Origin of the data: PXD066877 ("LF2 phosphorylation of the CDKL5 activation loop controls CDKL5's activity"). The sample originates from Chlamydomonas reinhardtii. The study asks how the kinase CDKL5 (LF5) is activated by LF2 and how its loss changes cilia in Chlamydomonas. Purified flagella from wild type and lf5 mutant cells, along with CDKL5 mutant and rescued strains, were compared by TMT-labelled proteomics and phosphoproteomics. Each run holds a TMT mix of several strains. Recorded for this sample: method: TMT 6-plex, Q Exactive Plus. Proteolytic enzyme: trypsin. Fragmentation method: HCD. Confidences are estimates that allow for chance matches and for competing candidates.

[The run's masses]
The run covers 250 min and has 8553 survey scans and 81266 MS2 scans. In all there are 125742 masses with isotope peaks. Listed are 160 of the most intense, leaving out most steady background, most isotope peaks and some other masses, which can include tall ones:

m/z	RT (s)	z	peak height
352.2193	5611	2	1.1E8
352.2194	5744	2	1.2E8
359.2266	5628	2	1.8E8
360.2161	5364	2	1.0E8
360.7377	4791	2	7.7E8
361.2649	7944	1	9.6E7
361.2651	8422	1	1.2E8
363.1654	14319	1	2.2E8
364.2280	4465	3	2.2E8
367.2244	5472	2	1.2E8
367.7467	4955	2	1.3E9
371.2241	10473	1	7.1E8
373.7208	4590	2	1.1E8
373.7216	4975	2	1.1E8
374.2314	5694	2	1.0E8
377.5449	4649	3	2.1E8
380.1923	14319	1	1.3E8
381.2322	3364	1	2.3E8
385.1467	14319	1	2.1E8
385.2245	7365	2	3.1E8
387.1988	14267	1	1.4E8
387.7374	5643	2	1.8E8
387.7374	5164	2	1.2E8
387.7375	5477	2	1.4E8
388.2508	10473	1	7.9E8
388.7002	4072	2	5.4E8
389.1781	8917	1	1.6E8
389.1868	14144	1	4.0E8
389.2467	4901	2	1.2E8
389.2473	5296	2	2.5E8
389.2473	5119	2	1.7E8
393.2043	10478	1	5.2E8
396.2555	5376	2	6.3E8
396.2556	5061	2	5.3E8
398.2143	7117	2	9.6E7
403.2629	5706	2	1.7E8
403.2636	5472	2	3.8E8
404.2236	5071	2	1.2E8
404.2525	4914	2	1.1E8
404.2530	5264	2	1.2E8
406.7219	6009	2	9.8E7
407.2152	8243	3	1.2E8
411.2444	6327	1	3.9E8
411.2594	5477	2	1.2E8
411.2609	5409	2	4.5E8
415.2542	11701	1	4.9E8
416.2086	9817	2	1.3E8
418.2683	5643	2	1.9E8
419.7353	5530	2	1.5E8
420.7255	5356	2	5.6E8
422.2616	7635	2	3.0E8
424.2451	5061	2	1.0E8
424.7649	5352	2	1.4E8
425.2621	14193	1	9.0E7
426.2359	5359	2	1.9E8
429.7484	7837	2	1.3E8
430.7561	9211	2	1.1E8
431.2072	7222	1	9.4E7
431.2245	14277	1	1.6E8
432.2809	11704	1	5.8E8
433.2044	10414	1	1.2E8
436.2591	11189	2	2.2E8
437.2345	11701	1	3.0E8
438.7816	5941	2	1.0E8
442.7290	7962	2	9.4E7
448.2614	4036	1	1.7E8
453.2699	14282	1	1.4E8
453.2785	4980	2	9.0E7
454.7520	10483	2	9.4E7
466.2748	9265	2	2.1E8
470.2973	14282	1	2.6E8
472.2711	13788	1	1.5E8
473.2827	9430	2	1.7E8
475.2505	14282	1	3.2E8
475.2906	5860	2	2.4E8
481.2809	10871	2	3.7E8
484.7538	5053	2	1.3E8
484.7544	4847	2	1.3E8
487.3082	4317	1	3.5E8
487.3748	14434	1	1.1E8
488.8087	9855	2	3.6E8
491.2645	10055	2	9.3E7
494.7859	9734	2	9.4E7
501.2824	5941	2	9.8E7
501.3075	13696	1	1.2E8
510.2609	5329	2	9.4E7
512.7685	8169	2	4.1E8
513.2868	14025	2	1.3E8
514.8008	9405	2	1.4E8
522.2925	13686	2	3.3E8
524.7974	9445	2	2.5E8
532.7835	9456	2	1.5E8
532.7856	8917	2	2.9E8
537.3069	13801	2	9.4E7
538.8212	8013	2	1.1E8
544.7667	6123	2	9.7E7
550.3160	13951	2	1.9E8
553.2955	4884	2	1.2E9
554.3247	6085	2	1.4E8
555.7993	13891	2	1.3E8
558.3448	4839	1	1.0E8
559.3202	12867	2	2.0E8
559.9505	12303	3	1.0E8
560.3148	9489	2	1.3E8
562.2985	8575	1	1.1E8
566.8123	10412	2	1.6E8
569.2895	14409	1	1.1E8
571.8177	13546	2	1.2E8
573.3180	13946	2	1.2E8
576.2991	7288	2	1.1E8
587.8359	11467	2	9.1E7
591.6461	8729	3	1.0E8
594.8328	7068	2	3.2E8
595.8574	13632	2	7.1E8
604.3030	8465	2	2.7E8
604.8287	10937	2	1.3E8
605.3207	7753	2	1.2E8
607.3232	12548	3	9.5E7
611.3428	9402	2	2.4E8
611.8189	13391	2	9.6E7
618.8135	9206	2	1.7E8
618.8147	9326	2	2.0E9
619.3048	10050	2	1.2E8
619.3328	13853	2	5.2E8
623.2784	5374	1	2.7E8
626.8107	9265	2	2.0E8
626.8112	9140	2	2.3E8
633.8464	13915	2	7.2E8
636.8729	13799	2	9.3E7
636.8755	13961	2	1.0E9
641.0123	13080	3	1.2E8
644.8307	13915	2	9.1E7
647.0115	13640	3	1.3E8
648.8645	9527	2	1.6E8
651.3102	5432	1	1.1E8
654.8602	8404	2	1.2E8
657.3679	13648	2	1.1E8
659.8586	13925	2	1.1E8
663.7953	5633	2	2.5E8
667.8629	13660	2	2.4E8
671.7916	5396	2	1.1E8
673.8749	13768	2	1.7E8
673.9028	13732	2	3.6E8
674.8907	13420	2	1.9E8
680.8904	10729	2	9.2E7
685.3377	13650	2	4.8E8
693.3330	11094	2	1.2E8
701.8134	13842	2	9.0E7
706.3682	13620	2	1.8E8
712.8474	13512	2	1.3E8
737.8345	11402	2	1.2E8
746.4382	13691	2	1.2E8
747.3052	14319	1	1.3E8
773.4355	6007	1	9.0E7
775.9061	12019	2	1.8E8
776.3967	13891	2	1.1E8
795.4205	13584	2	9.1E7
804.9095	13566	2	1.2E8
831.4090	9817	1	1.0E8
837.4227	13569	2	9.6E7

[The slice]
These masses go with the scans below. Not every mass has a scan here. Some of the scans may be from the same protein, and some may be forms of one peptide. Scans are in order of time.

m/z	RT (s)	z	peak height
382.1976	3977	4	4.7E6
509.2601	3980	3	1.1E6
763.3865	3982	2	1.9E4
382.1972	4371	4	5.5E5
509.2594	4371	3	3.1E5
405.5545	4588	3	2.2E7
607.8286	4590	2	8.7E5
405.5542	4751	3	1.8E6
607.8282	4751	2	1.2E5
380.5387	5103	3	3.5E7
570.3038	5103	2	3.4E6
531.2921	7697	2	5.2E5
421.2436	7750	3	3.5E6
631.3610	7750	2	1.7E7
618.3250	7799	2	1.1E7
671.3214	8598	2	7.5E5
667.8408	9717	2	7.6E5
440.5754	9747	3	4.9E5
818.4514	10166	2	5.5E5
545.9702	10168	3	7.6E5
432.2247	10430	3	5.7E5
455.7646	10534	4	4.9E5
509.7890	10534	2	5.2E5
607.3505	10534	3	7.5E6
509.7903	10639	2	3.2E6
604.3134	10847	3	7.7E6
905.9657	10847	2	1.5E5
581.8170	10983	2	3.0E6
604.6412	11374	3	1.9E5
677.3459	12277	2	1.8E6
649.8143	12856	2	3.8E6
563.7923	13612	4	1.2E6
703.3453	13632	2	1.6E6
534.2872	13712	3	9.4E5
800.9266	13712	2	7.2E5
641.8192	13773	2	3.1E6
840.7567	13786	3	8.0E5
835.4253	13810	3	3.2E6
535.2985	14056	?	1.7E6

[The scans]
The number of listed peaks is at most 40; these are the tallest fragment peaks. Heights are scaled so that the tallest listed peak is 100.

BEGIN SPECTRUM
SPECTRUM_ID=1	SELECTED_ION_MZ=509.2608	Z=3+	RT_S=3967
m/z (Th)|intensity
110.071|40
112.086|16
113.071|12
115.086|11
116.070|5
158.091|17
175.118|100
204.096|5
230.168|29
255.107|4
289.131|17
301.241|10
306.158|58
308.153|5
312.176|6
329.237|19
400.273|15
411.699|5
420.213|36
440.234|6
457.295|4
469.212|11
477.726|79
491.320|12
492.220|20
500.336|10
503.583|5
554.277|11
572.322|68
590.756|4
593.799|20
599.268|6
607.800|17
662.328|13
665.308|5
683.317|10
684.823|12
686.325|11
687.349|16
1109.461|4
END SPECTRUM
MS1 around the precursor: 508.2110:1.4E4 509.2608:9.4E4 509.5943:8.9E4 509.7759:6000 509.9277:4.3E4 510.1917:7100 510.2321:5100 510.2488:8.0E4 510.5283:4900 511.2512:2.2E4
Explained peaks:
175.118  y1+ +R
312.176  y2+ +H
440.234  y3+ +Q
554.277  y4+ +N
683.317  y5+ +E
420.213  y6++ +R
477.726  y7++ +D
599.268  y10++ +AGD
329.237  b1+ +[TMT6plex]-V
400.273  b2+ +A
457.295  b3+ +G
572.322  b4+ +D
687.349  b5+ +D
607.800  b9++
158.091  y1-NH3+
665.308  y5-H2O+
411.699  y6-NH3++
469.212  y7-NH3++
1109.461  y9-NH3+
590.756  y10-NH3++
301.241  a1+
503.583  precursor-NH3+++
110.071  imm(H)
112.086  imm(R-NH3)
230.168  intact tag
Suggested sequence: [TMT6plex]-VAGDDRENQHR
Probability: 0.99

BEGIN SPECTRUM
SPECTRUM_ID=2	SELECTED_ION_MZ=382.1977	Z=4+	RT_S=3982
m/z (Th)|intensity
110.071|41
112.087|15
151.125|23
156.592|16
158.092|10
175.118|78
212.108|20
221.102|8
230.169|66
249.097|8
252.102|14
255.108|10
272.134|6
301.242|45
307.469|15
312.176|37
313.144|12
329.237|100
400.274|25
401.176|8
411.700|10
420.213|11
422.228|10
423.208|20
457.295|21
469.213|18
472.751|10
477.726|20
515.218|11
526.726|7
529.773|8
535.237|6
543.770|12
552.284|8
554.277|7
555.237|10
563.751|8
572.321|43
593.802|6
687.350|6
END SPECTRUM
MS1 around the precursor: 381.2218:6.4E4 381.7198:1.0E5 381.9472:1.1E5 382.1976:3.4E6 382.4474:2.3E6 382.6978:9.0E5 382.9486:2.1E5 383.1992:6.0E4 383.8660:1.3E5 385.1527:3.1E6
The same neutral mass as scan 1, at another charge and at about the same time. Recurring here: scan 1's b3+, b4+, b5+, y1+, y2+, y4+, y6++ and y7++.
Explained peaks:
175.118  y1+ +R
312.176  y2+ +H
156.592  y2++
554.277  y4+ +NQ
420.213  y6++ +RE
477.726  y7++ +D
535.237  y8++ +D
563.751  y9++ +G
329.237  b1+ +[TMT6plex]-V
400.274  b2+ +A
457.295  b3+ +G
572.321  b4+ +D
687.350  b5+ +D
422.228  b6++ +R
543.770  b8++ +EN
158.092  y1-NH3+
423.208  y3-NH3+
212.108  y3-NH3++
411.700  y6-NH3++
469.213  y7-NH3++
526.726  y8-NH3++
555.237  y9-NH3++
301.242  a1+
272.134  internal-DR
401.176  internal-DRE
515.218  internal-DREN
110.071  imm(H)
112.087  imm(R-NH3)
230.169  intact tag
Suggested sequence: [TMT6plex]-VAGDDRENQHR
Probability: 0.99

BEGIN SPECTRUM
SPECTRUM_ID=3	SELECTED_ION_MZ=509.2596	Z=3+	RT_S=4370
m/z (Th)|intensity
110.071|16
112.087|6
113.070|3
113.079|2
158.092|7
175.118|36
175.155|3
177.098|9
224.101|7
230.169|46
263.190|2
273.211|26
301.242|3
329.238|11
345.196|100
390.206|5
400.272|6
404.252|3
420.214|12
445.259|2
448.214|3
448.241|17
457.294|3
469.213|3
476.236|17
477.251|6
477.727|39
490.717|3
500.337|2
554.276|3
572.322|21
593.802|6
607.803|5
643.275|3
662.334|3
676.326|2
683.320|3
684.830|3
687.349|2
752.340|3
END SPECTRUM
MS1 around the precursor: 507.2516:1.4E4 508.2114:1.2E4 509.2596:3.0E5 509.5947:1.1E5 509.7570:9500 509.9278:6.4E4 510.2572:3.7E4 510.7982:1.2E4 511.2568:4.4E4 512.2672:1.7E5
Same precursor as scan 1, but 7 min later. Shared peaks include that scan's b4+, b5+, b9++, y1+, y4+, y5+, y6++ and y7++.
Explained peaks:
175.118  y1+ +R
554.276  y4+ +NQH
683.320  y5+ +E
420.214  y6++ +R
477.727  y7++ +D
329.238  b1+ +[TMT6plex]-V
400.272  b2+ +A
457.294  b3+ +G
572.322  b4+ +D
687.349  b5+ +D
607.803  b9++
676.326  b10++ +H
158.092  y1-NH3+
469.213  y7-NH3++
301.242  a1+
110.071  imm(H)
112.087  imm(R-NH3)
230.169  intact tag
Suggested sequence: [TMT6plex]-VAGDDRENQHR
Probability: 0.99

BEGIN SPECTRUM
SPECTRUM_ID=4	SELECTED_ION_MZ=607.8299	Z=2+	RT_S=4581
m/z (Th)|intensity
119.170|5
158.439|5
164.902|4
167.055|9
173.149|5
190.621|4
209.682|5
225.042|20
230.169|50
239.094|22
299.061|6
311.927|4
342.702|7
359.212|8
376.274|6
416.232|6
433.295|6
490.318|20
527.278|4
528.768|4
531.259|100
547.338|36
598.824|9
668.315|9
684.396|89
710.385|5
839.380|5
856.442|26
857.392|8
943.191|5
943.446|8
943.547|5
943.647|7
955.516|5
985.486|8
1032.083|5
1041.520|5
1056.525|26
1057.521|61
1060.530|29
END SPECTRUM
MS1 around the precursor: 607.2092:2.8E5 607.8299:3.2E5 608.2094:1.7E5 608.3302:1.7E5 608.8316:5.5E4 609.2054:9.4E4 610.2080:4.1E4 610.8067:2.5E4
Explained peaks:
376.274  y1+ +K[TMT6plex]
433.295  y2+ +G
490.318  y3+ +G
547.338  y4+ +G
684.396  y5+ +H
342.702  y5++
856.442  y7+ +GD
359.212  b1+ +[TMT6plex]-E
416.232  b2+ +G
531.259  b3+ +D
668.315  b4+ +H
839.380  b7+ +GGG
598.824  precursor-H2O++
230.169  intact tag
Suggested sequence: [TMT6plex]-EGDHGGGK[TMT6plex]
Probability: 0.99

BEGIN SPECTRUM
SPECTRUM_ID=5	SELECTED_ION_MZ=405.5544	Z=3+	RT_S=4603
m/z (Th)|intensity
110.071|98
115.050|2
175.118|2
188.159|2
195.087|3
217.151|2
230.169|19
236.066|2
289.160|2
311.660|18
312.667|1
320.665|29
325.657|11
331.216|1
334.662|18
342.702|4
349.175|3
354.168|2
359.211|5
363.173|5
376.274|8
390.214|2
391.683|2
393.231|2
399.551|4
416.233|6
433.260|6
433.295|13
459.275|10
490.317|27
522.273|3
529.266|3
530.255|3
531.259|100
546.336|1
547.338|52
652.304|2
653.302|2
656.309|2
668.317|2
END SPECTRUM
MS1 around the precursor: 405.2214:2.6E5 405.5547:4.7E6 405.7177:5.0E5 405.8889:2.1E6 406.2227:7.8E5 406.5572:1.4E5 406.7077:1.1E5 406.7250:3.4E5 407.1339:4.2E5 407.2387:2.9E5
The same neutral mass as scan 4, in a different charge state and at about the same time. The peaks in common include scan 4's b2+, b3+, b4+, y1+, y2+, y3+, y4+ and y5++.
Explained peaks:
376.274  y1+ +K[TMT6plex]
433.295  y2+ +G
217.151  y2++
490.317  y3+ +G
547.338  y4+ +G
342.702  y5++ +H
359.211  b1+ +[TMT6plex]-E
416.233  b2+ +G
531.259  b3+ +D
668.317  b4+ +H
334.662  b4++
363.173  b5++ +G
391.683  b6++ +G
325.657  b4-H2O++
354.168  b5-H2O++
331.216  a1+
399.551  precursor-H2O+++
115.050  internal-GG
195.087  internal-HG
110.071  imm(H)
230.169  intact tag
Suggested sequence: [TMT6plex]-EGDHGGGK[TMT6plex]
Probability: 0.99

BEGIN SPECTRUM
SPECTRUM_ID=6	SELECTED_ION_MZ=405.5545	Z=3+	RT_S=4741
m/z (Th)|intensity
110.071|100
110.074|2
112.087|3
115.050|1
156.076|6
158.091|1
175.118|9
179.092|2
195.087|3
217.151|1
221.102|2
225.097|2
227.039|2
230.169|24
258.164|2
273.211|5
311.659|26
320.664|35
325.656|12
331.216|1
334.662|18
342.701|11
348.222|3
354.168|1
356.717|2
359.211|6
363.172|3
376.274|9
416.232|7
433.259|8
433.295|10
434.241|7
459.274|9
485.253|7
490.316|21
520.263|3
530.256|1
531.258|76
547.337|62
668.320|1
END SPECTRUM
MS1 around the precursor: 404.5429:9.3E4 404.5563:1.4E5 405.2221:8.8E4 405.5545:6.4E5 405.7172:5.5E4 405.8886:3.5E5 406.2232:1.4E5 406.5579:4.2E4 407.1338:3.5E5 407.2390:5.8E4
The same precursor as scan 5, but 2 min later. The peaks in common include that scan's b4++, b5++, y1+, y2+, y2++, y3+, y4+ and y5++.
Explained peaks:
376.274  y1+ +K[TMT6plex]
433.295  y2+ +G
217.151  y2++
490.316  y3+ +G
547.337  y4+ +G
342.701  y5++ +H
359.211  b1+ +[TMT6plex]-E
416.232  b2+ +G
531.258  b3+ +D
668.320  b4+ +H
334.662  b4++
363.172  b5++ +G
325.656  b4-H2O++
354.168  b5-H2O++
331.216  a1+
115.050  internal-GG
195.087  internal-HG
110.071  imm(H)
230.169  intact tag
Suggested sequence: [TMT6plex]-EGDHGGGK[TMT6plex]
Probability: 0.99

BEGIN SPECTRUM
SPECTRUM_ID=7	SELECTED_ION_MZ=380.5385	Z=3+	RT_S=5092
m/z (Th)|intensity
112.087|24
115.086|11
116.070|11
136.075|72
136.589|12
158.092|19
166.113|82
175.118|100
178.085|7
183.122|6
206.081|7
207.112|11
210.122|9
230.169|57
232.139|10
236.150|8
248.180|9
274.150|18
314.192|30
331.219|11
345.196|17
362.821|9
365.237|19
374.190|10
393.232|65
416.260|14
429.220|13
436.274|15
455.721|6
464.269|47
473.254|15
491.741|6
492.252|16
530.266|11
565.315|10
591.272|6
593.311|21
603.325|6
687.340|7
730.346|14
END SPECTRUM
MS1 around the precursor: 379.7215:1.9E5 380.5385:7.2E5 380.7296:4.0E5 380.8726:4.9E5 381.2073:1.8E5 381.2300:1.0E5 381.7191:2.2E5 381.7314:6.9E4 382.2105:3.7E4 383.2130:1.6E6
Explained peaks:
175.118  y1+ +R
331.219  y2+ +R
166.113  y2++
274.150  y4++ +TD
374.190  y6++ +AE
393.232  b1+ +[TMT6plex]-Y
464.269  b2+ +A
593.311  b3+ +E
158.092  y1-NH3+
314.192  y2-NH3+
429.220  y3-NH3+
530.266  y4-NH3+
730.346  y6-NH3+
365.237  a1+
436.274  a2+
565.315  a3+
112.087  imm(R-NH3)
136.075  imm(Y)
230.169  intact tag
Suggested sequence: [TMT6plex]-YAETDRR
Probability: 0.99

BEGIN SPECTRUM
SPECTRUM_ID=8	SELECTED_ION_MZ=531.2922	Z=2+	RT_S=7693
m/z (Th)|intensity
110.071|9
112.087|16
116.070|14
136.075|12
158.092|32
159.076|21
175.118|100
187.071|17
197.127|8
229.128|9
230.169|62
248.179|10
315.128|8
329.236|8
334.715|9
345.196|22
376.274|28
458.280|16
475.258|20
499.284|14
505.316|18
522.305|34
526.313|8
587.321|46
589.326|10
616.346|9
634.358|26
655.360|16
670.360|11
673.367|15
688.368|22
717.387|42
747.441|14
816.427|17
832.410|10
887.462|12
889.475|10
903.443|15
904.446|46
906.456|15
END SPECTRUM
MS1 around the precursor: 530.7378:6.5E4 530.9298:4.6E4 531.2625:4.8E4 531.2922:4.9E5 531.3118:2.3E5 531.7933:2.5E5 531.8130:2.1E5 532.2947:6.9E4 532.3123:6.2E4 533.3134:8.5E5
Explained peaks:
175.118  y1+ +R
475.258  y4+ +TQA
717.387  y6+ +LE
345.196  b1+ +[TMT6plex]-D
458.280  b2+ +L
587.321  b3+ +E
688.368  b4+ +T
816.427  b5+ +Q
887.462  b6+ +A
158.092  y1-NH3+
229.128  y2-NH3+
670.360  b4-H2O+
112.087  imm(R-NH3)
230.169  intact tag
Suggested sequence: [TMT6plex]-DLETQAR
Probability: 0.99

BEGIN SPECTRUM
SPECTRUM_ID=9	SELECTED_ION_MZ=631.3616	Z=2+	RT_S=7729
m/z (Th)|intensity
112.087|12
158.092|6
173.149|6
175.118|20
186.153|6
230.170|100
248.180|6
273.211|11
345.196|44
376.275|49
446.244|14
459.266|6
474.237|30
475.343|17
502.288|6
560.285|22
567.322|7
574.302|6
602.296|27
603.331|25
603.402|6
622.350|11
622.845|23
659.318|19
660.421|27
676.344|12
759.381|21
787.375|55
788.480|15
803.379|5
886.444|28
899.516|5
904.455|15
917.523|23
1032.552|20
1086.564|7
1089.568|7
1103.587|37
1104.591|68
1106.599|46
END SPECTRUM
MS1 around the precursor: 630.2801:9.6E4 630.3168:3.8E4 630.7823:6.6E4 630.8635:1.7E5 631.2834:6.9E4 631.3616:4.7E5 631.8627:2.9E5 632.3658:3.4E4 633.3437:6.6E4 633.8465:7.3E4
Explained peaks:
376.275  y1+ +K[TMT6plex]
475.343  y2+ +V
603.402  y3+ +Q
660.421  y4+ +G
788.480  y5+ +Q
917.523  y6+ +E
459.266  y6++
345.196  b1+ +[TMT6plex]-D
474.237  b2+ +E
602.296  b3+ +Q
659.318  b4+ +G
787.375  b5+ +Q
886.444  b6+ +V
899.516  y6-H2O+
446.244  a2+
574.302  a3+
759.381  a5+
622.350  precursor-H2O++
622.845  precursor-NH3++
230.170  intact tag
Suggested sequence: [TMT6plex]-DEQGQVK[TMT6plex]
Probability: 0.99

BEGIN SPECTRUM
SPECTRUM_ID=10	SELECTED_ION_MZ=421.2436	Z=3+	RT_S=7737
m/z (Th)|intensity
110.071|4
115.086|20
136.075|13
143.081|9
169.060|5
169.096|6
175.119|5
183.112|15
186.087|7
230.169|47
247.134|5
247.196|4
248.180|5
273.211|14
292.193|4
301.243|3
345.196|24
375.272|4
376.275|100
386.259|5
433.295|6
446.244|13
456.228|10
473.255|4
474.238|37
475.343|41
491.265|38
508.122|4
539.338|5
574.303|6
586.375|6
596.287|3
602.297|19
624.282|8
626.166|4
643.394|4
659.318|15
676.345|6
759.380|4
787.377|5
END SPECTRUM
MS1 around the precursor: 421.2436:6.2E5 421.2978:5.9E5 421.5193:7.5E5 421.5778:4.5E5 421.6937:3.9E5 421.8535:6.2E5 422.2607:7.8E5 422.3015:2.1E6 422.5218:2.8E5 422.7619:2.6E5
The same neutral mass as scan 9, in a different charge state and at about the same time. Recurring here: scan 9's b1+, b2+, b3+, b4+, b5+, y1+ and y2+.
Explained peaks:
376.275  y1+ +K[TMT6plex]
475.343  y2+ +V
345.196  b1+ +[TMT6plex]-D
474.238  b2+ +E
602.297  b3+ +Q
659.318  b4+ +G
787.377  b5+ +Q
586.375  y3-NH3+
643.394  y4-NH3+
456.228  b2-H2O+
446.244  a2+
574.303  a3+
759.380  a5+
186.087  internal-QG
230.169  intact tag
Suggested sequence: [TMT6plex]-DEQGQVK[TMT6plex]
Probability: 0.99

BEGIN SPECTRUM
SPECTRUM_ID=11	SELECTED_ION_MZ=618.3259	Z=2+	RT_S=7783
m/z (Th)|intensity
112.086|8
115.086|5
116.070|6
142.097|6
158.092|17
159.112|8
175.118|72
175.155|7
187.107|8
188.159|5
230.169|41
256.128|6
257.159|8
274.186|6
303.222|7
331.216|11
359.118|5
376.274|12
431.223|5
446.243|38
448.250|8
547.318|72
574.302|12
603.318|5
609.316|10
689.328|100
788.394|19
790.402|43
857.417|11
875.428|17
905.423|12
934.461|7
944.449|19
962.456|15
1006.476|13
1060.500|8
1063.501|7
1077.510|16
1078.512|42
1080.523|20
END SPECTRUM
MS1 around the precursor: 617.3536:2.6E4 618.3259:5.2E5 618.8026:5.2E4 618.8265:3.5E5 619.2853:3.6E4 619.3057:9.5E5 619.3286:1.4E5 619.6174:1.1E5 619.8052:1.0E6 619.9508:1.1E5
Explained peaks:
175.118  y1+ +R
274.186  y2+ +V
448.250  y4+ +SS
547.318  y5+ +V
790.402  y7+ +QD
905.423  y8+ +D
331.216  b1+ +[TMT6plex]-T
446.243  b2+ +D
574.302  b3+ +Q
689.328  b4+ +D
788.394  b5+ +V
875.428  b6+ +S
962.456  b7+ +S
158.092  y1-NH3+
257.159  y2-NH3+
431.223  y4-NH3+
857.417  b6-H2O+
944.449  b7-H2O+
303.222  a1+
934.461  a7+
609.316  precursor-H2O++
159.112  internal-VS-CO
187.107  internal-VS
359.118  internal-DQD
112.086  imm(R-NH3)
230.169  intact tag
Suggested sequence: [TMT6plex]-TDQDVSSVR
Probability: 0.99

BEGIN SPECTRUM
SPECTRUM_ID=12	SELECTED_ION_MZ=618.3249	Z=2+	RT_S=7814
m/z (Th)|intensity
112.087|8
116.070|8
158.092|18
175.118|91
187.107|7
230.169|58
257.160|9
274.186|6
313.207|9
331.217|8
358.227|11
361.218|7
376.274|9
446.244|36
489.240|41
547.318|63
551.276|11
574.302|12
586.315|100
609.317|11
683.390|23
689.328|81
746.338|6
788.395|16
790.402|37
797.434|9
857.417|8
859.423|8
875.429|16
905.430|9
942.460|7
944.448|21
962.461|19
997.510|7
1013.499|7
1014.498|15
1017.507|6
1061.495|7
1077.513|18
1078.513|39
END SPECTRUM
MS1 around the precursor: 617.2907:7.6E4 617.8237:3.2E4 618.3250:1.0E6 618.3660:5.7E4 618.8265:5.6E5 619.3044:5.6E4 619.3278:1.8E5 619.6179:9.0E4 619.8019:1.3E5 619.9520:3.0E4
The same precursor as scan 11. Shared peaks include scan 11's b5+, b6+, b7+, y1+, y2+, y5+, y7+ and y8+.
Explained peaks:
175.118  y1+ +R
274.186  y2+ +V
361.218  y3+ +S
547.318  y5+ +VS
790.402  y7+ +QD
905.430  y8+ +D
331.217  b1+ +[TMT6plex]-T
446.244  b2+ +D
574.302  b3+ +Q
689.328  b4+ +D
788.395  b5+ +V
875.429  b6+ +S
962.461  b7+ +S
158.092  y1-NH3+
257.160  y2-NH3+
857.417  b6-H2O+
944.448  b7-H2O+
609.317  precursor-H2O++
187.107  internal-VS
112.087  imm(R-NH3)
230.169  intact tag
Suggested sequence: [TMT6plex]-TDQDVSSVR
Probability: 0.99

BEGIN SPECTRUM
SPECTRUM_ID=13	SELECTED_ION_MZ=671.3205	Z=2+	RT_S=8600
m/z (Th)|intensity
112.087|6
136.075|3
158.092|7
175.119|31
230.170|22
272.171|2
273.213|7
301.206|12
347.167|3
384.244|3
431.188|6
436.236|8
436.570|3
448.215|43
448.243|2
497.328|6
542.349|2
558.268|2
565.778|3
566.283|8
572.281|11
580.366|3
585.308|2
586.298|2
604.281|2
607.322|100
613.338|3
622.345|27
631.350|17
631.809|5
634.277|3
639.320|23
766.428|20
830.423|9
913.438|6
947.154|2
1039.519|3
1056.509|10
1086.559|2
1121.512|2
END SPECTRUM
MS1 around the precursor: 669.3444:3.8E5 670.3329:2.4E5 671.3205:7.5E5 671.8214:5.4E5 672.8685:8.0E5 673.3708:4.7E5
Explained peaks:
175.119  y1+ +R
347.167  y3+ +GD
448.215  y4+ +T
634.277  y6+ +AD
301.206  b1+ +[TMT6plex]-A
448.243  b2+ +M[Oxidation]
158.092  y1-NH3+
431.188  y4-NH3+
384.244  b2-CH4SO+
497.328  b3-CH4SO+
830.423  b6-CH4SO+
273.213  a1+
639.320  precursor-CH4SO++
112.087  imm(R-NH3)
230.170  intact tag
Suggested sequence: [TMT6plex]-AM[Oxidation]LM[Oxidation]ADTGDR
Probability: 0.85

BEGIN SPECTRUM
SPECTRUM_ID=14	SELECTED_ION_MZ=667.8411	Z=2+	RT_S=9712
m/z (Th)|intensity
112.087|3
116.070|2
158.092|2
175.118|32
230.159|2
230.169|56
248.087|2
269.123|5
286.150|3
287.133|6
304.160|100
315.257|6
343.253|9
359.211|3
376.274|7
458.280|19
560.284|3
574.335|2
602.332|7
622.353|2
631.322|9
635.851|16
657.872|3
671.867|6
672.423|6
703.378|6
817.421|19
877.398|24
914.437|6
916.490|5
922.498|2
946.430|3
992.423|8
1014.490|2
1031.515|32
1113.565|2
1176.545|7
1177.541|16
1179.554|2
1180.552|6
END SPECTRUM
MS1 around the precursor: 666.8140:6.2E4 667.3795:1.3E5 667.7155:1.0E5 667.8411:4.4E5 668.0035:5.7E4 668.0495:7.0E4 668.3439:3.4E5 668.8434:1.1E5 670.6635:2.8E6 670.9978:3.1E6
Explained peaks:
175.118  y1+ +R
304.160  y2+ +E
877.398  y8+
992.423  y9+ +D
343.253  b1+ +[TMT6plex]-L
458.280  b2+ +D
602.332  b4+ +GS
703.378  b5+ +T
817.421  b6+ +N
916.490  b7+ +V
1031.515  b8+ +D
158.092  y1-NH3+
286.150  y2-H2O+
287.133  y2-NH3+
1014.490  b8-NH3+
315.257  a1+
574.335  a4+
112.087  imm(R-NH3)
230.169  intact tag
Suggested sequence: [TMT6plex]-LDGSTNVDER
Probability: 0.99

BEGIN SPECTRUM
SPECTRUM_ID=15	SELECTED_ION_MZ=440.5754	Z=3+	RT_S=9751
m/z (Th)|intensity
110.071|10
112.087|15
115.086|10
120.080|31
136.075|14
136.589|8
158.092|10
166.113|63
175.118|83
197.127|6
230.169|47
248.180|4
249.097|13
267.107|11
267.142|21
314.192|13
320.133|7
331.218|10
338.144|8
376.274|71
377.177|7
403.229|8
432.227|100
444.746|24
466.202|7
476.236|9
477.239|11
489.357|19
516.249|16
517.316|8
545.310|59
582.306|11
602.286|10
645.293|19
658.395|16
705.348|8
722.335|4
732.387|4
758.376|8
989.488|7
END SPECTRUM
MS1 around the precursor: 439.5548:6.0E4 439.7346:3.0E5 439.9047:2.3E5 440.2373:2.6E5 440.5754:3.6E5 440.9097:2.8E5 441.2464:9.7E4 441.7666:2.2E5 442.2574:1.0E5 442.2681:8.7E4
Explained peaks:
175.118  y1+ +R
331.218  y2+ +R
166.113  y2++
267.142  y4++ +SN[Deamidated]
444.746  y7++ +LLE
432.227  b2+ +[TMT6plex]-SD
545.310  b3+ +L
658.395  b4+ +L
989.488  b7+ +ESN[Deamidated]
158.092  y1-NH3+
314.192  y2-NH3+
516.249  y4-NH3+
645.293  y5-NH3+
758.376  y6-NH3+
517.316  a3+
112.087  imm(R-NH3)
230.169  intact tag
Suggested sequence: [TMT6plex]-SDLLESN[Deamidated]RR
Probability: 0.99

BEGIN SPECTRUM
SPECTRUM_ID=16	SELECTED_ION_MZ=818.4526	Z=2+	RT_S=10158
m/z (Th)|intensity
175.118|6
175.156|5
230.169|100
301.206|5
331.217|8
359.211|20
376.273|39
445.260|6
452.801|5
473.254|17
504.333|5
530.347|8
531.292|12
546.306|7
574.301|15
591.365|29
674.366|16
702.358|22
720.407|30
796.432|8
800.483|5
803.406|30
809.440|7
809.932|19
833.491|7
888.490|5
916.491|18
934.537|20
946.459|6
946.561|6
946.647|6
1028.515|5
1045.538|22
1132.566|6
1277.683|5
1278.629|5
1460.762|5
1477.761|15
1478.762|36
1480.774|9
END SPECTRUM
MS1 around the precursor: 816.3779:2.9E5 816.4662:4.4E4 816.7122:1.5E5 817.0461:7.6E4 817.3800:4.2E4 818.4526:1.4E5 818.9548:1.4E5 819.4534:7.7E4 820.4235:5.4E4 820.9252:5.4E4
Explained peaks:
376.273  y1+ +K[TMT6plex]
504.333  y2+ +Q
591.365  y3+ +S
720.407  y4+ +E
833.491  y5+ +I
934.537  y6+ +T
1277.683  y9+ +NTQ
359.211  b1+ +[TMT6plex]-E
473.254  b2+ +N
574.301  b3+ +T
702.358  b4+ +Q
803.406  b5+ +T
916.491  b6+ +I
1045.538  b7+ +E
1132.566  b8+ +S
1028.515  b7-NH3+
331.217  a1+
445.260  a2+
546.306  a3+
674.366  a4+
888.490  a6+
809.440  precursor-H2O++
809.932  precursor-NH3++
230.169  intact tag
Suggested sequence: [TMT6plex]-ENTQTIESQK[TMT6plex]
Probability: 0.99

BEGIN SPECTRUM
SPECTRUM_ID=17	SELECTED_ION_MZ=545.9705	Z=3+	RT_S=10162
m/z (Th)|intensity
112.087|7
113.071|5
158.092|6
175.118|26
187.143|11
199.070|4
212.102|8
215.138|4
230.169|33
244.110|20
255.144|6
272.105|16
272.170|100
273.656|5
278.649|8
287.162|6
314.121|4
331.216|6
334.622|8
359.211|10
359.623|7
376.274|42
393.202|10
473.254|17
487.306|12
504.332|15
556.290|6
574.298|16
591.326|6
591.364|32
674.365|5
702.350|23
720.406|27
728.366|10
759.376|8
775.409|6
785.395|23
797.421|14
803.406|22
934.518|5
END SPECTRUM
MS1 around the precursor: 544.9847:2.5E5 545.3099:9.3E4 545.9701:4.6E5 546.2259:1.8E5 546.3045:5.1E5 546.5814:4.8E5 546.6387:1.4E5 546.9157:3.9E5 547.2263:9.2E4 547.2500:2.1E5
The same neutral mass as scan 16, at another charge and at about the same time. Recurring here: scan 16's b1+, b2+, b3+, b5+, y1+, y2+, y3+ and y4+.
Explained peaks:
376.274  y1+ +K[TMT6plex]
504.332  y2+ +Q
591.364  y3+ +S
720.406  y4+ +E
359.211  b1+ +[TMT6plex]-E
473.254  b2+ +N
574.298  b3+ +T
803.406  b5+ +QT
487.306  y2-NH3+
556.290  b3-H2O+
785.395  b5-H2O+
331.216  a1+
775.409  a5+
187.143  internal-TI-CO
215.138  internal-TI
230.169  intact tag
Suggested sequence: [TMT6plex]-ENTQTIESQK[TMT6plex]
Probability: 0.99

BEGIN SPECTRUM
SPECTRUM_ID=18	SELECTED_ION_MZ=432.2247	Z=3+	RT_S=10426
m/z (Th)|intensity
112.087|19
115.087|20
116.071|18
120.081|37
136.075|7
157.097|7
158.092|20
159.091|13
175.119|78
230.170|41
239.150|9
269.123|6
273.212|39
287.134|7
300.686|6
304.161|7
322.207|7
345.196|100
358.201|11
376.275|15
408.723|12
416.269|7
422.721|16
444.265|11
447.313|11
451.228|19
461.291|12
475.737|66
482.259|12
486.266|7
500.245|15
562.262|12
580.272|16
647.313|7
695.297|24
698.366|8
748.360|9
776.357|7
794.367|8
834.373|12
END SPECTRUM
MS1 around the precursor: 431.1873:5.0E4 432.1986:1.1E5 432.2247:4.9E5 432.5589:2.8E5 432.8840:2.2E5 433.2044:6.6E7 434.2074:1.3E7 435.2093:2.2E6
Explained peaks:
175.119  y1+ +R
304.161  y2+ +E
451.228  y3+ +F
580.272  y4+ +E
695.297  y5+ +D
475.737  y7++ +VR
345.196  b1+ +[TMT6plex]-D
444.265  b2+ +V
300.686  b3++ +R
358.201  b4++ +D
422.721  b5++ +E
158.092  y1-NH3+
287.134  y2-NH3+
562.262  y4-H2O+
834.373  y6-NH3+
698.366  b4-NH3+
416.269  a2+
500.245  internal-VRDE
112.087  imm(R-NH3)
120.081  imm(F)
230.170  intact tag
Suggested sequence: [TMT6plex]-DVRDEFER
Probability: 0.99

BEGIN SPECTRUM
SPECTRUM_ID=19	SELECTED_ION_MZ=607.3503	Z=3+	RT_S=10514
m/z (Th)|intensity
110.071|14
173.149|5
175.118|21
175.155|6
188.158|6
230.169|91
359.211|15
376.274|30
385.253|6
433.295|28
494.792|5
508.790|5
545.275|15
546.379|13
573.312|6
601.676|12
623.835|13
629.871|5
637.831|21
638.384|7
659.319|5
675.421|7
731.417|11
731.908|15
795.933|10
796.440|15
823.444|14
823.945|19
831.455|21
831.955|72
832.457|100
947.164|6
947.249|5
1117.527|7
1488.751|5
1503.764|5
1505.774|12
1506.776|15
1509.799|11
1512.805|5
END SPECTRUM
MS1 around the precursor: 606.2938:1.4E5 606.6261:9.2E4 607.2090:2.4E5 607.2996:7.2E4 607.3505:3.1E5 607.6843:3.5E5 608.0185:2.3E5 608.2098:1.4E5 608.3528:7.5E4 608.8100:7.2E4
Explained peaks:
376.274  y1+ +K[TMT6plex]
433.295  y2+ +G
546.379  y3+ +I
675.421  y4+ +E
638.384  y7++ +NK[TMT6plex]E
731.417  y9++ +GE
359.211  b1+ +[TMT6plex]-E
545.275  b3+ +GE
659.319  b4+ +N
508.790  b5++ +K[TMT6plex]
573.312  b6++ +E
637.831  b7++ +E
629.871  y7-NH3++
601.676  precursor-NH3+++
230.169  intact tag
Suggested sequence: [TMT6plex]-EGENK[TMT6plex]EEIGK[TMT6plex]
Probability: 0.99

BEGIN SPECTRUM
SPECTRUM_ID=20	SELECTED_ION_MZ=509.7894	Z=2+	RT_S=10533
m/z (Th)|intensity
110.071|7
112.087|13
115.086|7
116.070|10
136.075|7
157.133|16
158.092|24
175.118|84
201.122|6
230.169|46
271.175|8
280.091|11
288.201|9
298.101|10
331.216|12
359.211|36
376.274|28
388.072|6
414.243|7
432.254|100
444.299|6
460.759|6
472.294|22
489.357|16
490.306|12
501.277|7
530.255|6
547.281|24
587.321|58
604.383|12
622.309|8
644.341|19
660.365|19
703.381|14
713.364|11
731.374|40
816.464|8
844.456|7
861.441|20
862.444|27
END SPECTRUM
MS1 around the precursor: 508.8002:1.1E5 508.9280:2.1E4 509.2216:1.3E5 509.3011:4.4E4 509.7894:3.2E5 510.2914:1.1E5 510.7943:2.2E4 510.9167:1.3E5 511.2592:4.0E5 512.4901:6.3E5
Explained peaks:
175.118  y1+ +R
288.201  y2+ +L
432.254  y4+ +GS
547.281  y5+ +D
660.365  y6+ +L
359.211  b1+ +[TMT6plex]-E
472.294  b2+ +L
587.321  b3+ +D
644.341  b4+ +G
731.374  b5+ +S
844.456  b6+ +L
158.092  y1-NH3+
271.175  y2-NH3+
414.243  y4-H2O+
530.255  y5-NH3+
713.364  b5-H2O+
331.216  a1+
444.299  a2+
703.381  a5+
816.464  a6+
501.277  precursor-NH3++
201.122  internal-SL
112.087  imm(R-NH3)
230.169  intact tag
Suggested sequence: [TMT6plex]-ELDGSLR
Probability: 0.99

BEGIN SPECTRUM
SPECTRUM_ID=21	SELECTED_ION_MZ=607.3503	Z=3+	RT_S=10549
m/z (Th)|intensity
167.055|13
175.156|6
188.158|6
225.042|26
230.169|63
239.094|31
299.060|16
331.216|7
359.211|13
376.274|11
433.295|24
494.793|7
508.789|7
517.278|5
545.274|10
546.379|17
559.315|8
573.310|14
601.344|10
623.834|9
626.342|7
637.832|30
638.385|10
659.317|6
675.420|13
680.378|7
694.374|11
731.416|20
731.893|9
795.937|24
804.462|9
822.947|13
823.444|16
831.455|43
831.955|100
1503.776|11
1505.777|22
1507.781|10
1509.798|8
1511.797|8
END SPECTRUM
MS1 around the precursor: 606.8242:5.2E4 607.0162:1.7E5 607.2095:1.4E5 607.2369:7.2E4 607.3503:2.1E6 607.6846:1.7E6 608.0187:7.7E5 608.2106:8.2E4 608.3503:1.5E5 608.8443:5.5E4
The same precursor as scan 19. Recurring here: scan 19's b6++, b7++, y1+, y2+, y3+, y4+, y7++ and y9++.
Explained peaks:
376.274  y1+ +K[TMT6plex]
433.295  y2+ +G
546.379  y3+ +I
675.420  y4+ +E
804.462  y5+ +E
638.385  y7++ +NK[TMT6plex]
731.416  y9++ +GE
359.211  b1+ +[TMT6plex]-E
545.274  b3+ +GE
659.317  b4+ +N
508.789  b5++ +K[TMT6plex]
573.310  b6++ +E
637.832  b7++ +E
694.374  b8++ +I
331.216  a1+
517.278  a3+
601.344  precursor-H2O+++
230.169  intact tag
Suggested sequence: [TMT6plex]-EGENK[TMT6plex]EEIGK[TMT6plex]
Probability: 0.99

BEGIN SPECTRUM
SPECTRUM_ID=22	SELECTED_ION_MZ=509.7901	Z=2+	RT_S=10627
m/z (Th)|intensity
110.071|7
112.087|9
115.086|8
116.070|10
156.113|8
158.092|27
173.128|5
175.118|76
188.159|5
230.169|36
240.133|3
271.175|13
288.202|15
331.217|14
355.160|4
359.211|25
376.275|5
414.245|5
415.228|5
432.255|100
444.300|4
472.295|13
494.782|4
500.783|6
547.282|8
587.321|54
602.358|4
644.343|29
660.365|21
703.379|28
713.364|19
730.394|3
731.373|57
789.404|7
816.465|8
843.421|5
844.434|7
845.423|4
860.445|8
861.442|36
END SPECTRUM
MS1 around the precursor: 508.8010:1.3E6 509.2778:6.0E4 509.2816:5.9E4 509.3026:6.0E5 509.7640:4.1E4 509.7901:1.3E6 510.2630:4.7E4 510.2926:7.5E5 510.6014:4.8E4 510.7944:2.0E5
Same precursor as scan 20, but 2 min later. Shared peaks include scan 20's b3+, b4+, b5+, y1+, y2+, y4+, y5+ and y6+.
Explained peaks:
175.118  y1+ +R
288.202  y2+ +L
432.255  y4+ +GS
547.282  y5+ +D
660.365  y6+ +L
359.211  b1+ +[TMT6plex]-E
472.295  b2+ +L
587.321  b3+ +D
644.343  b4+ +G
731.373  b5+ +S
158.092  y1-NH3+
271.175  y2-NH3+
414.245  y4-H2O+
415.228  y4-NH3+
713.364  b5-H2O+
331.217  a1+
444.300  a2+
703.379  a5+
500.783  precursor-H2O++
112.087  imm(R-NH3)
230.169  intact tag
Suggested sequence: [TMT6plex]-ELDGSLR
Probability: 0.99

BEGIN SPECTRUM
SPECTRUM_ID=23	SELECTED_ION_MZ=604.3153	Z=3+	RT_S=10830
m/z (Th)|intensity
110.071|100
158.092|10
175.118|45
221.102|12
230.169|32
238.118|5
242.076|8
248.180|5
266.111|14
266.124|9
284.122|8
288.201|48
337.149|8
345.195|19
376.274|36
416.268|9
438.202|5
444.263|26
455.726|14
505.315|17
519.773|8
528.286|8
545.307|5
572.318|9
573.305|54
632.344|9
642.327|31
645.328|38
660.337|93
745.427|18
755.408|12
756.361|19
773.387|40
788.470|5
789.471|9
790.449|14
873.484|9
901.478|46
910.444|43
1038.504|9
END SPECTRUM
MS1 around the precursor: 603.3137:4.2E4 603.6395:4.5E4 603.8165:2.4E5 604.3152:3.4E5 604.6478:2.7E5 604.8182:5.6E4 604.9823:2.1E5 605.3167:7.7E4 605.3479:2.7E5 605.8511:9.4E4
Explained peaks:
175.118  y1+ +R
288.201  y2+ +L
645.328  y5+ +NNE
773.387  y6+ +Q
910.444  y7+ +H
455.726  y7++
1038.504  y8+ +Q
345.195  b1+ +[TMT6plex]-D
444.263  b2+ +V
573.305  b3+ +E
660.337  b4+ +S
901.478  b6+ +LQ
519.773  b7++ +H
158.092  y1-NH3+
756.361  y6-NH3+
642.327  b4-H2O+
755.408  b5-H2O+
416.268  a2+
545.307  a3+
632.344  a4+
873.484  a6+
266.124  internal-QH
110.071  imm(H)
230.169  intact tag
Suggested sequence: [TMT6plex]-DVESLQHQNNELR
Probability: 0.99

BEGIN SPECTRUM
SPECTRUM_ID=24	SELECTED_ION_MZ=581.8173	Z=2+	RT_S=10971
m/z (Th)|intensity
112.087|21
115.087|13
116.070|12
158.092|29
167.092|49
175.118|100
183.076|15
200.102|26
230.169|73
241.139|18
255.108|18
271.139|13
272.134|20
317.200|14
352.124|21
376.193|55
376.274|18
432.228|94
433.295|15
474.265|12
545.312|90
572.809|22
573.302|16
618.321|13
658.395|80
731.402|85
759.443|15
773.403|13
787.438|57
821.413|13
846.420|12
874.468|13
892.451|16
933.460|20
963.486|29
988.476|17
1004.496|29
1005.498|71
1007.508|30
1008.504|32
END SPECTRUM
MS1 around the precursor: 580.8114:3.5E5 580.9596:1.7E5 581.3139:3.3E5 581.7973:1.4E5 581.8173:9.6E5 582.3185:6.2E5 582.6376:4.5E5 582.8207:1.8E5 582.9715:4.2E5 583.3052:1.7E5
Relative to scan 15, the neutral mass is about 157.08 Da lighter. Recurring here: that scan's b2+, b3+, b4+ and y1+.
Explained peaks:
175.118  y1+ +R
376.193  y3+ +SN
618.321  y5+ +LE
731.402  y6+ +L
317.200  b1+ +[TMT6plex]-S
432.228  b2+ +D
545.312  b3+ +L
658.395  b4+ +L
787.438  b5+ +E
874.468  b6+ +S
158.092  y1-NH3+
272.134  y2-NH3+
759.443  a5+
572.809  precursor-H2O++
573.302  precursor-NH3++
112.087  imm(R-NH3)
230.169  intact tag
Suggested sequence: [TMT6plex]-SDLLESNR
Probability: 0.99

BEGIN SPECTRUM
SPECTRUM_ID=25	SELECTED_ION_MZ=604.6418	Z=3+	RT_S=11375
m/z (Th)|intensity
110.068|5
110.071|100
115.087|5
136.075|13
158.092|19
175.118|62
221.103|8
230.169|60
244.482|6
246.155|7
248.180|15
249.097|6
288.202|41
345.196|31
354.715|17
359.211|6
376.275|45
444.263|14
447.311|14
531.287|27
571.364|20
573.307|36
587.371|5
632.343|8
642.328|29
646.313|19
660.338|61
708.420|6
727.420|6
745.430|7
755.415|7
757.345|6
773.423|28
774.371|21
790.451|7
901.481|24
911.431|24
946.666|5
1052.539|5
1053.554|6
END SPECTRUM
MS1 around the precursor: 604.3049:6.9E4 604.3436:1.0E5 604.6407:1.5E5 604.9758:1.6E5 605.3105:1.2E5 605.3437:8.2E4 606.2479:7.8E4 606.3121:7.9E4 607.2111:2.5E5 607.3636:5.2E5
Against scan 23, the neutral mass is about 0.98 Da heavier. Recurring here: scan 23's b1+, b2+, b3+, b4+, b6+, y1+ and y2+. Shifted by that mass: that scan's y5+ to 646.313, y6+ to 774.371, y7+ to 911.431.
Explained peaks:
175.118  y1+ +R
288.202  y2+ +L
531.287  y4+ +NE
646.313  y5+ +N[Deamidated]
774.371  y6+ +Q
911.431  y7+ +H
345.196  b1+ +[TMT6plex]-D
444.263  b2+ +V
573.307  b3+ +E
660.338  b4+ +S
773.423  b5+ +L
901.481  b6+ +Q
158.092  y1-NH3+
757.345  y6-NH3+
642.328  b4-H2O+
755.415  b5-H2O+
632.343  a4+
745.430  a5+
110.071  imm(H)
230.169  intact tag
Suggested sequence: [TMT6plex]-DVESLQHQN[Deamidated]NELR
Probability: 0.95

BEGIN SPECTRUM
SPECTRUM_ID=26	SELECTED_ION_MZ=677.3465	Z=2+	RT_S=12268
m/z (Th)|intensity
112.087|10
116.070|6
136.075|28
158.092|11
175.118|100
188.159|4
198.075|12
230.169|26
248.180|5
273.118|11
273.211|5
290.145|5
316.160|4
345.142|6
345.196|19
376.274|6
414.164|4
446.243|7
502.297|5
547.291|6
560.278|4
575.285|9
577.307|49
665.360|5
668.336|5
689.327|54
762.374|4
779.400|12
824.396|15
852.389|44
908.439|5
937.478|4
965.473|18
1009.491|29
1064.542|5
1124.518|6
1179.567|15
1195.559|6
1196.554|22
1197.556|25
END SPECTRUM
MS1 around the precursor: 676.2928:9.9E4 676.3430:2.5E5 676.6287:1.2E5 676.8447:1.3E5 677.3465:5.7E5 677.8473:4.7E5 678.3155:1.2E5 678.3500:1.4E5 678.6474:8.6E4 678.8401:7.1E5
Explained peaks:
175.118  y1+ +R
290.145  y2+ +D
502.297  y4+ +LV
665.360  y5+ +Y
779.400  y6+ +N
908.439  y7+ +E
1009.491  y8+ +T
345.196  b1+ +[TMT6plex]-D
446.243  b2+ +T
575.285  b3+ +E
689.327  b4+ +N
852.389  b5+ +Y
965.473  b6+ +L
1064.542  b7+ +V
1179.567  b8+ +D
158.092  y1-NH3+
273.118  y2-NH3+
762.374  y6-NH3+
547.291  a3+
824.396  a5+
937.478  a6+
668.336  precursor-H2O++
112.087  imm(R-NH3)
136.075  imm(Y)
230.169  intact tag
Suggested sequence: [TMT6plex]-DTENYLVDR
Probability: 0.99

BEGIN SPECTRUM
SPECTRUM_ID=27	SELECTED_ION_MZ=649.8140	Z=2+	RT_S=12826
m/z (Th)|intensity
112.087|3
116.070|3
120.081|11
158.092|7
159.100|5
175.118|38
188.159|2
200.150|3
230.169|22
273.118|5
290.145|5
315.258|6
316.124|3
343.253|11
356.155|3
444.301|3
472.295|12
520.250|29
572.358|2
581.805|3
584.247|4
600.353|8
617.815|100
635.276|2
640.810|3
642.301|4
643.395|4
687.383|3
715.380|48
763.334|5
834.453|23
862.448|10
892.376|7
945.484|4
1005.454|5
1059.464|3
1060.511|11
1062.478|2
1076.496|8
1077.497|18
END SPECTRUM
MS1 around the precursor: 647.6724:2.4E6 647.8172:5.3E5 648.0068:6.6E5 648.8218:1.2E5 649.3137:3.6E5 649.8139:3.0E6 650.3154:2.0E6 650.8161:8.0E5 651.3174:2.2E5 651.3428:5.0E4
Explained peaks:
175.118  y1+ +R
290.145  y2+ +D
584.247  y4+ +FM[Oxidation]
343.253  b1+ +[TMT6plex]-L
472.295  b2+ +E
600.353  b3+ +Q
715.380  b4+ +D
862.448  b5+ +F
158.092  y1-NH3+
273.118  y2-NH3+
520.250  y4-CH4SO+
635.276  y5-CH4SO+
763.334  y6-CH4SO+
892.376  y7-CH4SO+
945.484  b6-CH4SO+
1060.511  b7-CH4SO+
315.258  a1+
444.301  a2+
572.358  a3+
687.383  a4+
834.453  a5+
617.815  precursor-CH4SO++
640.810  precursor-H2O++
112.087  imm(R-NH3)
120.081  imm(F)
230.169  intact tag
Suggested sequence: [TMT6plex]-LEQDFM[Oxidation]DR
Probability: 0.99

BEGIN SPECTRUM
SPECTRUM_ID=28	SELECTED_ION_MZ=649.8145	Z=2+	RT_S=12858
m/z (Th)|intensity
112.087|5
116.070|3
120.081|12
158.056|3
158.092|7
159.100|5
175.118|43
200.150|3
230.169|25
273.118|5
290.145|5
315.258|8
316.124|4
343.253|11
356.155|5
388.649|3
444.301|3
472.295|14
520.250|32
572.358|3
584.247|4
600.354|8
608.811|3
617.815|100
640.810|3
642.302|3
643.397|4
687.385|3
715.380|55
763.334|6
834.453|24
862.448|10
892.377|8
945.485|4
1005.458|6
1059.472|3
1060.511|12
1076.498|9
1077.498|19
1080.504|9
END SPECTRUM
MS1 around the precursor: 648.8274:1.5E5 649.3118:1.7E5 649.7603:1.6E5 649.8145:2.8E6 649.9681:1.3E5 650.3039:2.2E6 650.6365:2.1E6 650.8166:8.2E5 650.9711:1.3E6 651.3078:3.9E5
The same precursor as scan 27. Recurring here: that scan's b1+, b2+, b3+, b4+, b5+, y1+, y2+ and y4+.
Explained peaks:
175.118  y1+ +R
290.145  y2+ +D
584.247  y4+ +FM[Oxidation]
343.253  b1+ +[TMT6plex]-L
472.295  b2+ +E
600.354  b3+ +Q
715.380  b4+ +D
862.448  b5+ +F
158.092  y1-NH3+
273.118  y2-NH3+
520.250  y4-CH4SO+
763.334  y6-CH4SO+
892.377  y7-CH4SO+
945.485  b6-CH4SO+
1060.511  b7-CH4SO+
315.258  a1+
444.301  a2+
572.358  a3+
687.385  a4+
834.453  a5+
617.815  precursor-CH4SO++
640.810  precursor-H2O++
112.087  imm(R-NH3)
120.081  imm(F)
230.169  intact tag
Suggested sequence: [TMT6plex]-LEQDFM[Oxidation]DR
Probability: 0.99

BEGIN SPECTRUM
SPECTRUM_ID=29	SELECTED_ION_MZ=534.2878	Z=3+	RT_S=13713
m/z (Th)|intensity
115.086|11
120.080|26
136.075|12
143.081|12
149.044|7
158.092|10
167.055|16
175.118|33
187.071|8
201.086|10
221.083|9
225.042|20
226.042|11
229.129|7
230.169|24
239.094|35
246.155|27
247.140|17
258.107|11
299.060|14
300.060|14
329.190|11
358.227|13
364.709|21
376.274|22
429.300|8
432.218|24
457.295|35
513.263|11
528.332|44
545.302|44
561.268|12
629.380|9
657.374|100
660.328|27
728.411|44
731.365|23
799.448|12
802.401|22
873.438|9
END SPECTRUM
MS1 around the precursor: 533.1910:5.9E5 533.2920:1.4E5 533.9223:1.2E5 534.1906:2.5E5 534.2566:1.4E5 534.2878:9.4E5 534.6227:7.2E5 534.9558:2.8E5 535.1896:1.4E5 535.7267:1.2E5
Explained peaks:
175.118  y1+ +R
246.155  y2+ +A
432.218  y4+ +GE
545.302  y5+ +L
660.328  y6+ +D
731.365  y7+ +A
802.401  y8+ +A
873.438  y9+ +A
358.227  b2+ +[TMT6plex]-GA
457.295  b3+ +V
528.332  b4+ +A
657.374  b5+ +E
728.411  b6+ +A
799.448  b7+ +A
158.092  y1-NH3+
229.129  y2-NH3+
429.300  a3+
629.380  a5+
115.086  internal-AA-CO
143.081  internal-AA
187.071  internal-AD
201.086  internal-AE
258.107  internal-AAD
230.169  intact tag
Suggested sequence: [TMT6plex]-GAVAEAAAADLGEAR
Probability: 0.99

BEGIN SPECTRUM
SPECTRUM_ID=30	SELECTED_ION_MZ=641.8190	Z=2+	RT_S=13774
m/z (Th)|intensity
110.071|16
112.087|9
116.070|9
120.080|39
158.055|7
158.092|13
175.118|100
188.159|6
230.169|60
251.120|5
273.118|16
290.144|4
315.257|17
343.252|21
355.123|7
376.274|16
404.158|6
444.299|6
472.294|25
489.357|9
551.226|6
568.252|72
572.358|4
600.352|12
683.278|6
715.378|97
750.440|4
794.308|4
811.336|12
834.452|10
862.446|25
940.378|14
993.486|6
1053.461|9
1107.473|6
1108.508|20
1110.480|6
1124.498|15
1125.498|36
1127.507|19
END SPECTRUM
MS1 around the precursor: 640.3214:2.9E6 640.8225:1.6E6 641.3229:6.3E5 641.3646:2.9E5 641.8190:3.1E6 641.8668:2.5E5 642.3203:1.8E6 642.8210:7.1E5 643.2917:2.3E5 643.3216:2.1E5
Against scan 27, the neutral mass is about 15.99 Da lighter. Recurring here: that scan's b1+, b2+, b3+, b4+, b5+, y1+ and y2+. Shifted by that mass: that scan's y4+ to 568.252.
Explained peaks:
175.118  y1+ +R
290.144  y2+ +D
568.252  y4+ +FM
683.278  y5+ +D
811.336  y6+ +Q
940.378  y7+ +E
343.252  b1+ +[TMT6plex]-L
472.294  b2+ +E
600.352  b3+ +Q
715.378  b4+ +D
862.446  b5+ +F
993.486  b6+ +M
1108.508  b7+ +D
158.092  y1-NH3+
273.118  y2-NH3+
404.158  y3-NH3+
551.226  y4-NH3+
794.308  y6-NH3+
315.257  a1+
444.299  a2+
572.358  a3+
834.452  a5+
112.087  imm(R-NH3)
120.080  imm(F)
230.169  intact tag
Suggested sequence: [TMT6plex]-LEQDFMDR
Probability: 0.99

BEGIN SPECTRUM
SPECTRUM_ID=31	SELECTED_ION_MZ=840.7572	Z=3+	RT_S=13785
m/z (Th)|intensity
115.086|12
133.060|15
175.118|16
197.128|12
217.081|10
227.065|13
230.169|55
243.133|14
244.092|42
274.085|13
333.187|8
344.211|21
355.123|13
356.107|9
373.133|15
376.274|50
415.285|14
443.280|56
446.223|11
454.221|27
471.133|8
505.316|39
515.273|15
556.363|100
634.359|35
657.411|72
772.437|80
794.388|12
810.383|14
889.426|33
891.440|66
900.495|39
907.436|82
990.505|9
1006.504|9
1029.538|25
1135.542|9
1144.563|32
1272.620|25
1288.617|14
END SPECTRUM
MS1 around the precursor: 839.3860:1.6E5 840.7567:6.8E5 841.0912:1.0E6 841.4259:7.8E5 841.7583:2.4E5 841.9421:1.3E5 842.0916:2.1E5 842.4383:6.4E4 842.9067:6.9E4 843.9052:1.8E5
Explained peaks:
376.274  y1+ +K[TMT6plex]
505.316  y2+ +E
634.359  y3+ +E
794.388  y4+ +C[Carbamidomethyl]
907.436  y5+ +P[Oxidation]
454.221  y5++
1006.504  y6+ +V
1135.542  y7+ +E
344.211  b1+ +[TMT6plex]-N
443.280  b2+ +V
556.363  b3+ +L
657.411  b4+ +T
772.437  b5+ +D
900.495  b6+ +Q
1029.538  b7+ +E
1144.563  b8+ +D
1272.620  b9+ +Q
889.426  y5-H2O+
415.285  a2+
217.081  internal-TD
243.133  internal-IE
244.092  internal-DQ
274.085  internal-P[Oxidation]C[Carbamidomethyl]
355.123  internal-DQE-H2O
373.133  internal-DQE
230.169  intact tag
Suggested sequence: [TMT6plex]-NVLTDQEDQIEVP[Oxidation]C[Carbamidomethyl]EEK[TMT6plex]
Probability: 0.75

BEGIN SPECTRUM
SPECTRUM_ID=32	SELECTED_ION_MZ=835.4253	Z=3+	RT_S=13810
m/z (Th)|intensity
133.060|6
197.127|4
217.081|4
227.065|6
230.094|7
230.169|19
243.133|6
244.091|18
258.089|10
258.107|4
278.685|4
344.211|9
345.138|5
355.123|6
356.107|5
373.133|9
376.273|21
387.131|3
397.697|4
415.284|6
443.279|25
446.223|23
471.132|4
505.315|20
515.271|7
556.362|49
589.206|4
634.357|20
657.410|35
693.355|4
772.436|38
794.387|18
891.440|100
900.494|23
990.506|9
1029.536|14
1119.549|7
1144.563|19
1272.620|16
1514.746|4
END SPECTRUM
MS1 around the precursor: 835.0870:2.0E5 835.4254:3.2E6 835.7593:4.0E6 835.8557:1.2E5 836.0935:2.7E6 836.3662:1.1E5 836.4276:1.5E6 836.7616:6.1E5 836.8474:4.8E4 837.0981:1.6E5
Explained peaks:
376.273  y1+ +K[TMT6plex]
505.315  y2+ +E
634.357  y3+ +E
794.387  y4+ +C[Carbamidomethyl]
397.697  y4++
891.440  y5+ +P
446.223  y5++
990.506  y6+ +V
1119.549  y7+ +E
344.211  b1+ +[TMT6plex]-N
443.279  b2+ +V
556.362  b3+ +L
657.410  b4+ +T
772.436  b5+ +D
900.494  b6+ +Q
1029.536  b7+ +E
1144.563  b8+ +D
1272.620  b9+ +Q
1514.746  b11+ +IE
415.284  a2+
197.127  internal-VP
217.081  internal-TD
230.094  internal-PC[Carbamidomethyl]-CO
243.133  internal-IE
244.091  internal-DQ
258.089  internal-PC[Carbamidomethyl]
258.107  internal-QE
345.138  internal-TDQ
355.123  internal-DQE-H2O
373.133  internal-DQE
387.131  internal-PC[Carbamidomethyl]E
230.169  intact tag
Suggested sequence: [TMT6plex]-NVLTDQEDQIEVPC[Carbamidomethyl]EEK[TMT6plex]
Probability: 0.99

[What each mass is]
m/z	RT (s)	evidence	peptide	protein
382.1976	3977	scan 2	[TMT6plex]-VAGDDRENQHR	DRC1
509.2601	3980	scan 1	[TMT6plex]-VAGDDRENQHR	DRC1
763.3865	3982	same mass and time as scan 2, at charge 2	[TMT6plex]-VAGDDRENQHR	DRC1
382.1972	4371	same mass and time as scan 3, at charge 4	[TMT6plex]-VAGDDRENQHR	DRC1
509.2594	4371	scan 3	[TMT6plex]-VAGDDRENQHR	DRC1
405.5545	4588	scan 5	[TMT6plex]-EGDHGGGK[TMT6plex]	DRC1
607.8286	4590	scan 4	[TMT6plex]-EGDHGGGK[TMT6plex]	DRC1
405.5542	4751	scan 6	[TMT6plex]-EGDHGGGK[TMT6plex]	DRC1
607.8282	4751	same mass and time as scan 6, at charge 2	[TMT6plex]-EGDHGGGK[TMT6plex]	DRC1
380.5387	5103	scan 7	[TMT6plex]-YAETDRR	DRC1
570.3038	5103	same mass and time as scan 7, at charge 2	[TMT6plex]-YAETDRR	DRC1
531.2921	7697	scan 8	[TMT6plex]-DLETQAR	Uncharacterized protein (A0A2K3E133)
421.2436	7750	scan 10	[TMT6plex]-DEQGQVK[TMT6plex]	DRC1
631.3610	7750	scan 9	[TMT6plex]-DEQGQVK[TMT6plex]	DRC1
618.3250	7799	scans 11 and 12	[TMT6plex]-TDQDVSSVR	DRC1
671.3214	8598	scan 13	[TMT6plex]-AM[Oxidation]LM[Oxidation]ADTGDR	EF-hand domain-containing protein (A0A2K3CQ62)
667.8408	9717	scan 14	[TMT6plex]-LDGSTNVDER	Uncharacterized protein (A0A2K3E133)
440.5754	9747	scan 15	[TMT6plex]-SDLLESN[Deamidated]RR	DRC1
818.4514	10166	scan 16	[TMT6plex]-ENTQTIESQK[TMT6plex]	DRC1
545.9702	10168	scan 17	[TMT6plex]-ENTQTIESQK[TMT6plex]	DRC1
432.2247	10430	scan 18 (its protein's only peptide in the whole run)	[TMT6plex]-DVRDEFER	Uncharacterized protein (A8J4I2) (rests on one peptide)
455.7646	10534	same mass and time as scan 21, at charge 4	[TMT6plex]-EGENK[TMT6plex]EEIGK[TMT6plex]	DRC1
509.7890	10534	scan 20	[TMT6plex]-ELDGSLR	EF-hand domain-containing protein (A0A2K3CQ62)
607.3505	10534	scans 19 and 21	[TMT6plex]-EGENK[TMT6plex]EEIGK[TMT6plex]	DRC1
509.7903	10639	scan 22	[TMT6plex]-ELDGSLR	EF-hand domain-containing protein (A0A2K3CQ62)
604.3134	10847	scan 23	[TMT6plex]-DVESLQHQNNELR	DRC1
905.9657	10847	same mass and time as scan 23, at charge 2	[TMT6plex]-DVESLQHQNNELR	DRC1
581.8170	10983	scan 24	[TMT6plex]-SDLLESNR	DRC1
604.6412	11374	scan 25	[TMT6plex]-DVESLQHQN[Deamidated]NELR	DRC1
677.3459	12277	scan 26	[TMT6plex]-DTENYLVDR	EF-hand domain-containing protein (A0A2K3CQ62)
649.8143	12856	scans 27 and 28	[TMT6plex]-LEQDFM[Oxidation]DR	DRC1
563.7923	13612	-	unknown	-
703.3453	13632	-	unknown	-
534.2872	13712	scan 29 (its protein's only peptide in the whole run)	[TMT6plex]-GAVAEAAAADLGEAR	Uncharacterized protein (A0A2K3DUF3) (rests on one peptide)
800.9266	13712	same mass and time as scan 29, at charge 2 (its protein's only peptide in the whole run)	[TMT6plex]-GAVAEAAAADLGEAR	Uncharacterized protein (A0A2K3DUF3) (rests on one peptide)
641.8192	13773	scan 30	[TMT6plex]-LEQDFMDR	DRC1
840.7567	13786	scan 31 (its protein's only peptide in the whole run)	[TMT6plex]-NVLTDQEDQIEVP[Oxidation]C[Carbamidomethyl]EEK[TMT6plex] (uncertain)	Cytochrome b5 domain-containing protein 1 (A0A2K3DCN8), if the peptide is right (rests on one peptide)
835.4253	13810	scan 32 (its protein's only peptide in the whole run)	[TMT6plex]-NVLTDQEDQIEVPC[Carbamidomethyl]EEK[TMT6plex]	Cytochrome b5 domain-containing protein 1 (A0A2K3DCN8) (rests on one peptide)
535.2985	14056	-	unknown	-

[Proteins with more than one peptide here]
- Scans 1, 2, 3, 4, 5, 6, 7, 9, 10, 11, 12, 15, 16, 17, 19, 21, 23, 24, 25, 27, 28 and 30: 11 peptides of Dynein regulatory complex protein 1 (DRC1, P0DL09). These scans cover residues 30-47, 66-85, 210-218, 230-237, 305-314, 331-337, 506-512 and 663-675 of its 698 residues.
- Scans 8 and 14: 2 peptides of Uncharacterized protein (CHLRE_02g087600v5, A0A2K3E133). These scans cover residues 630-636 and 885-894 of its 1162 residues.
- Scans 13, 20, 22 and 26: 3 peptides of EF-hand domain-containing protein (CHLRE_17g718900v5, A0A2K3CQ62). These scans cover residues 88-97, 792-800 and 963-969 of its 1155 residues.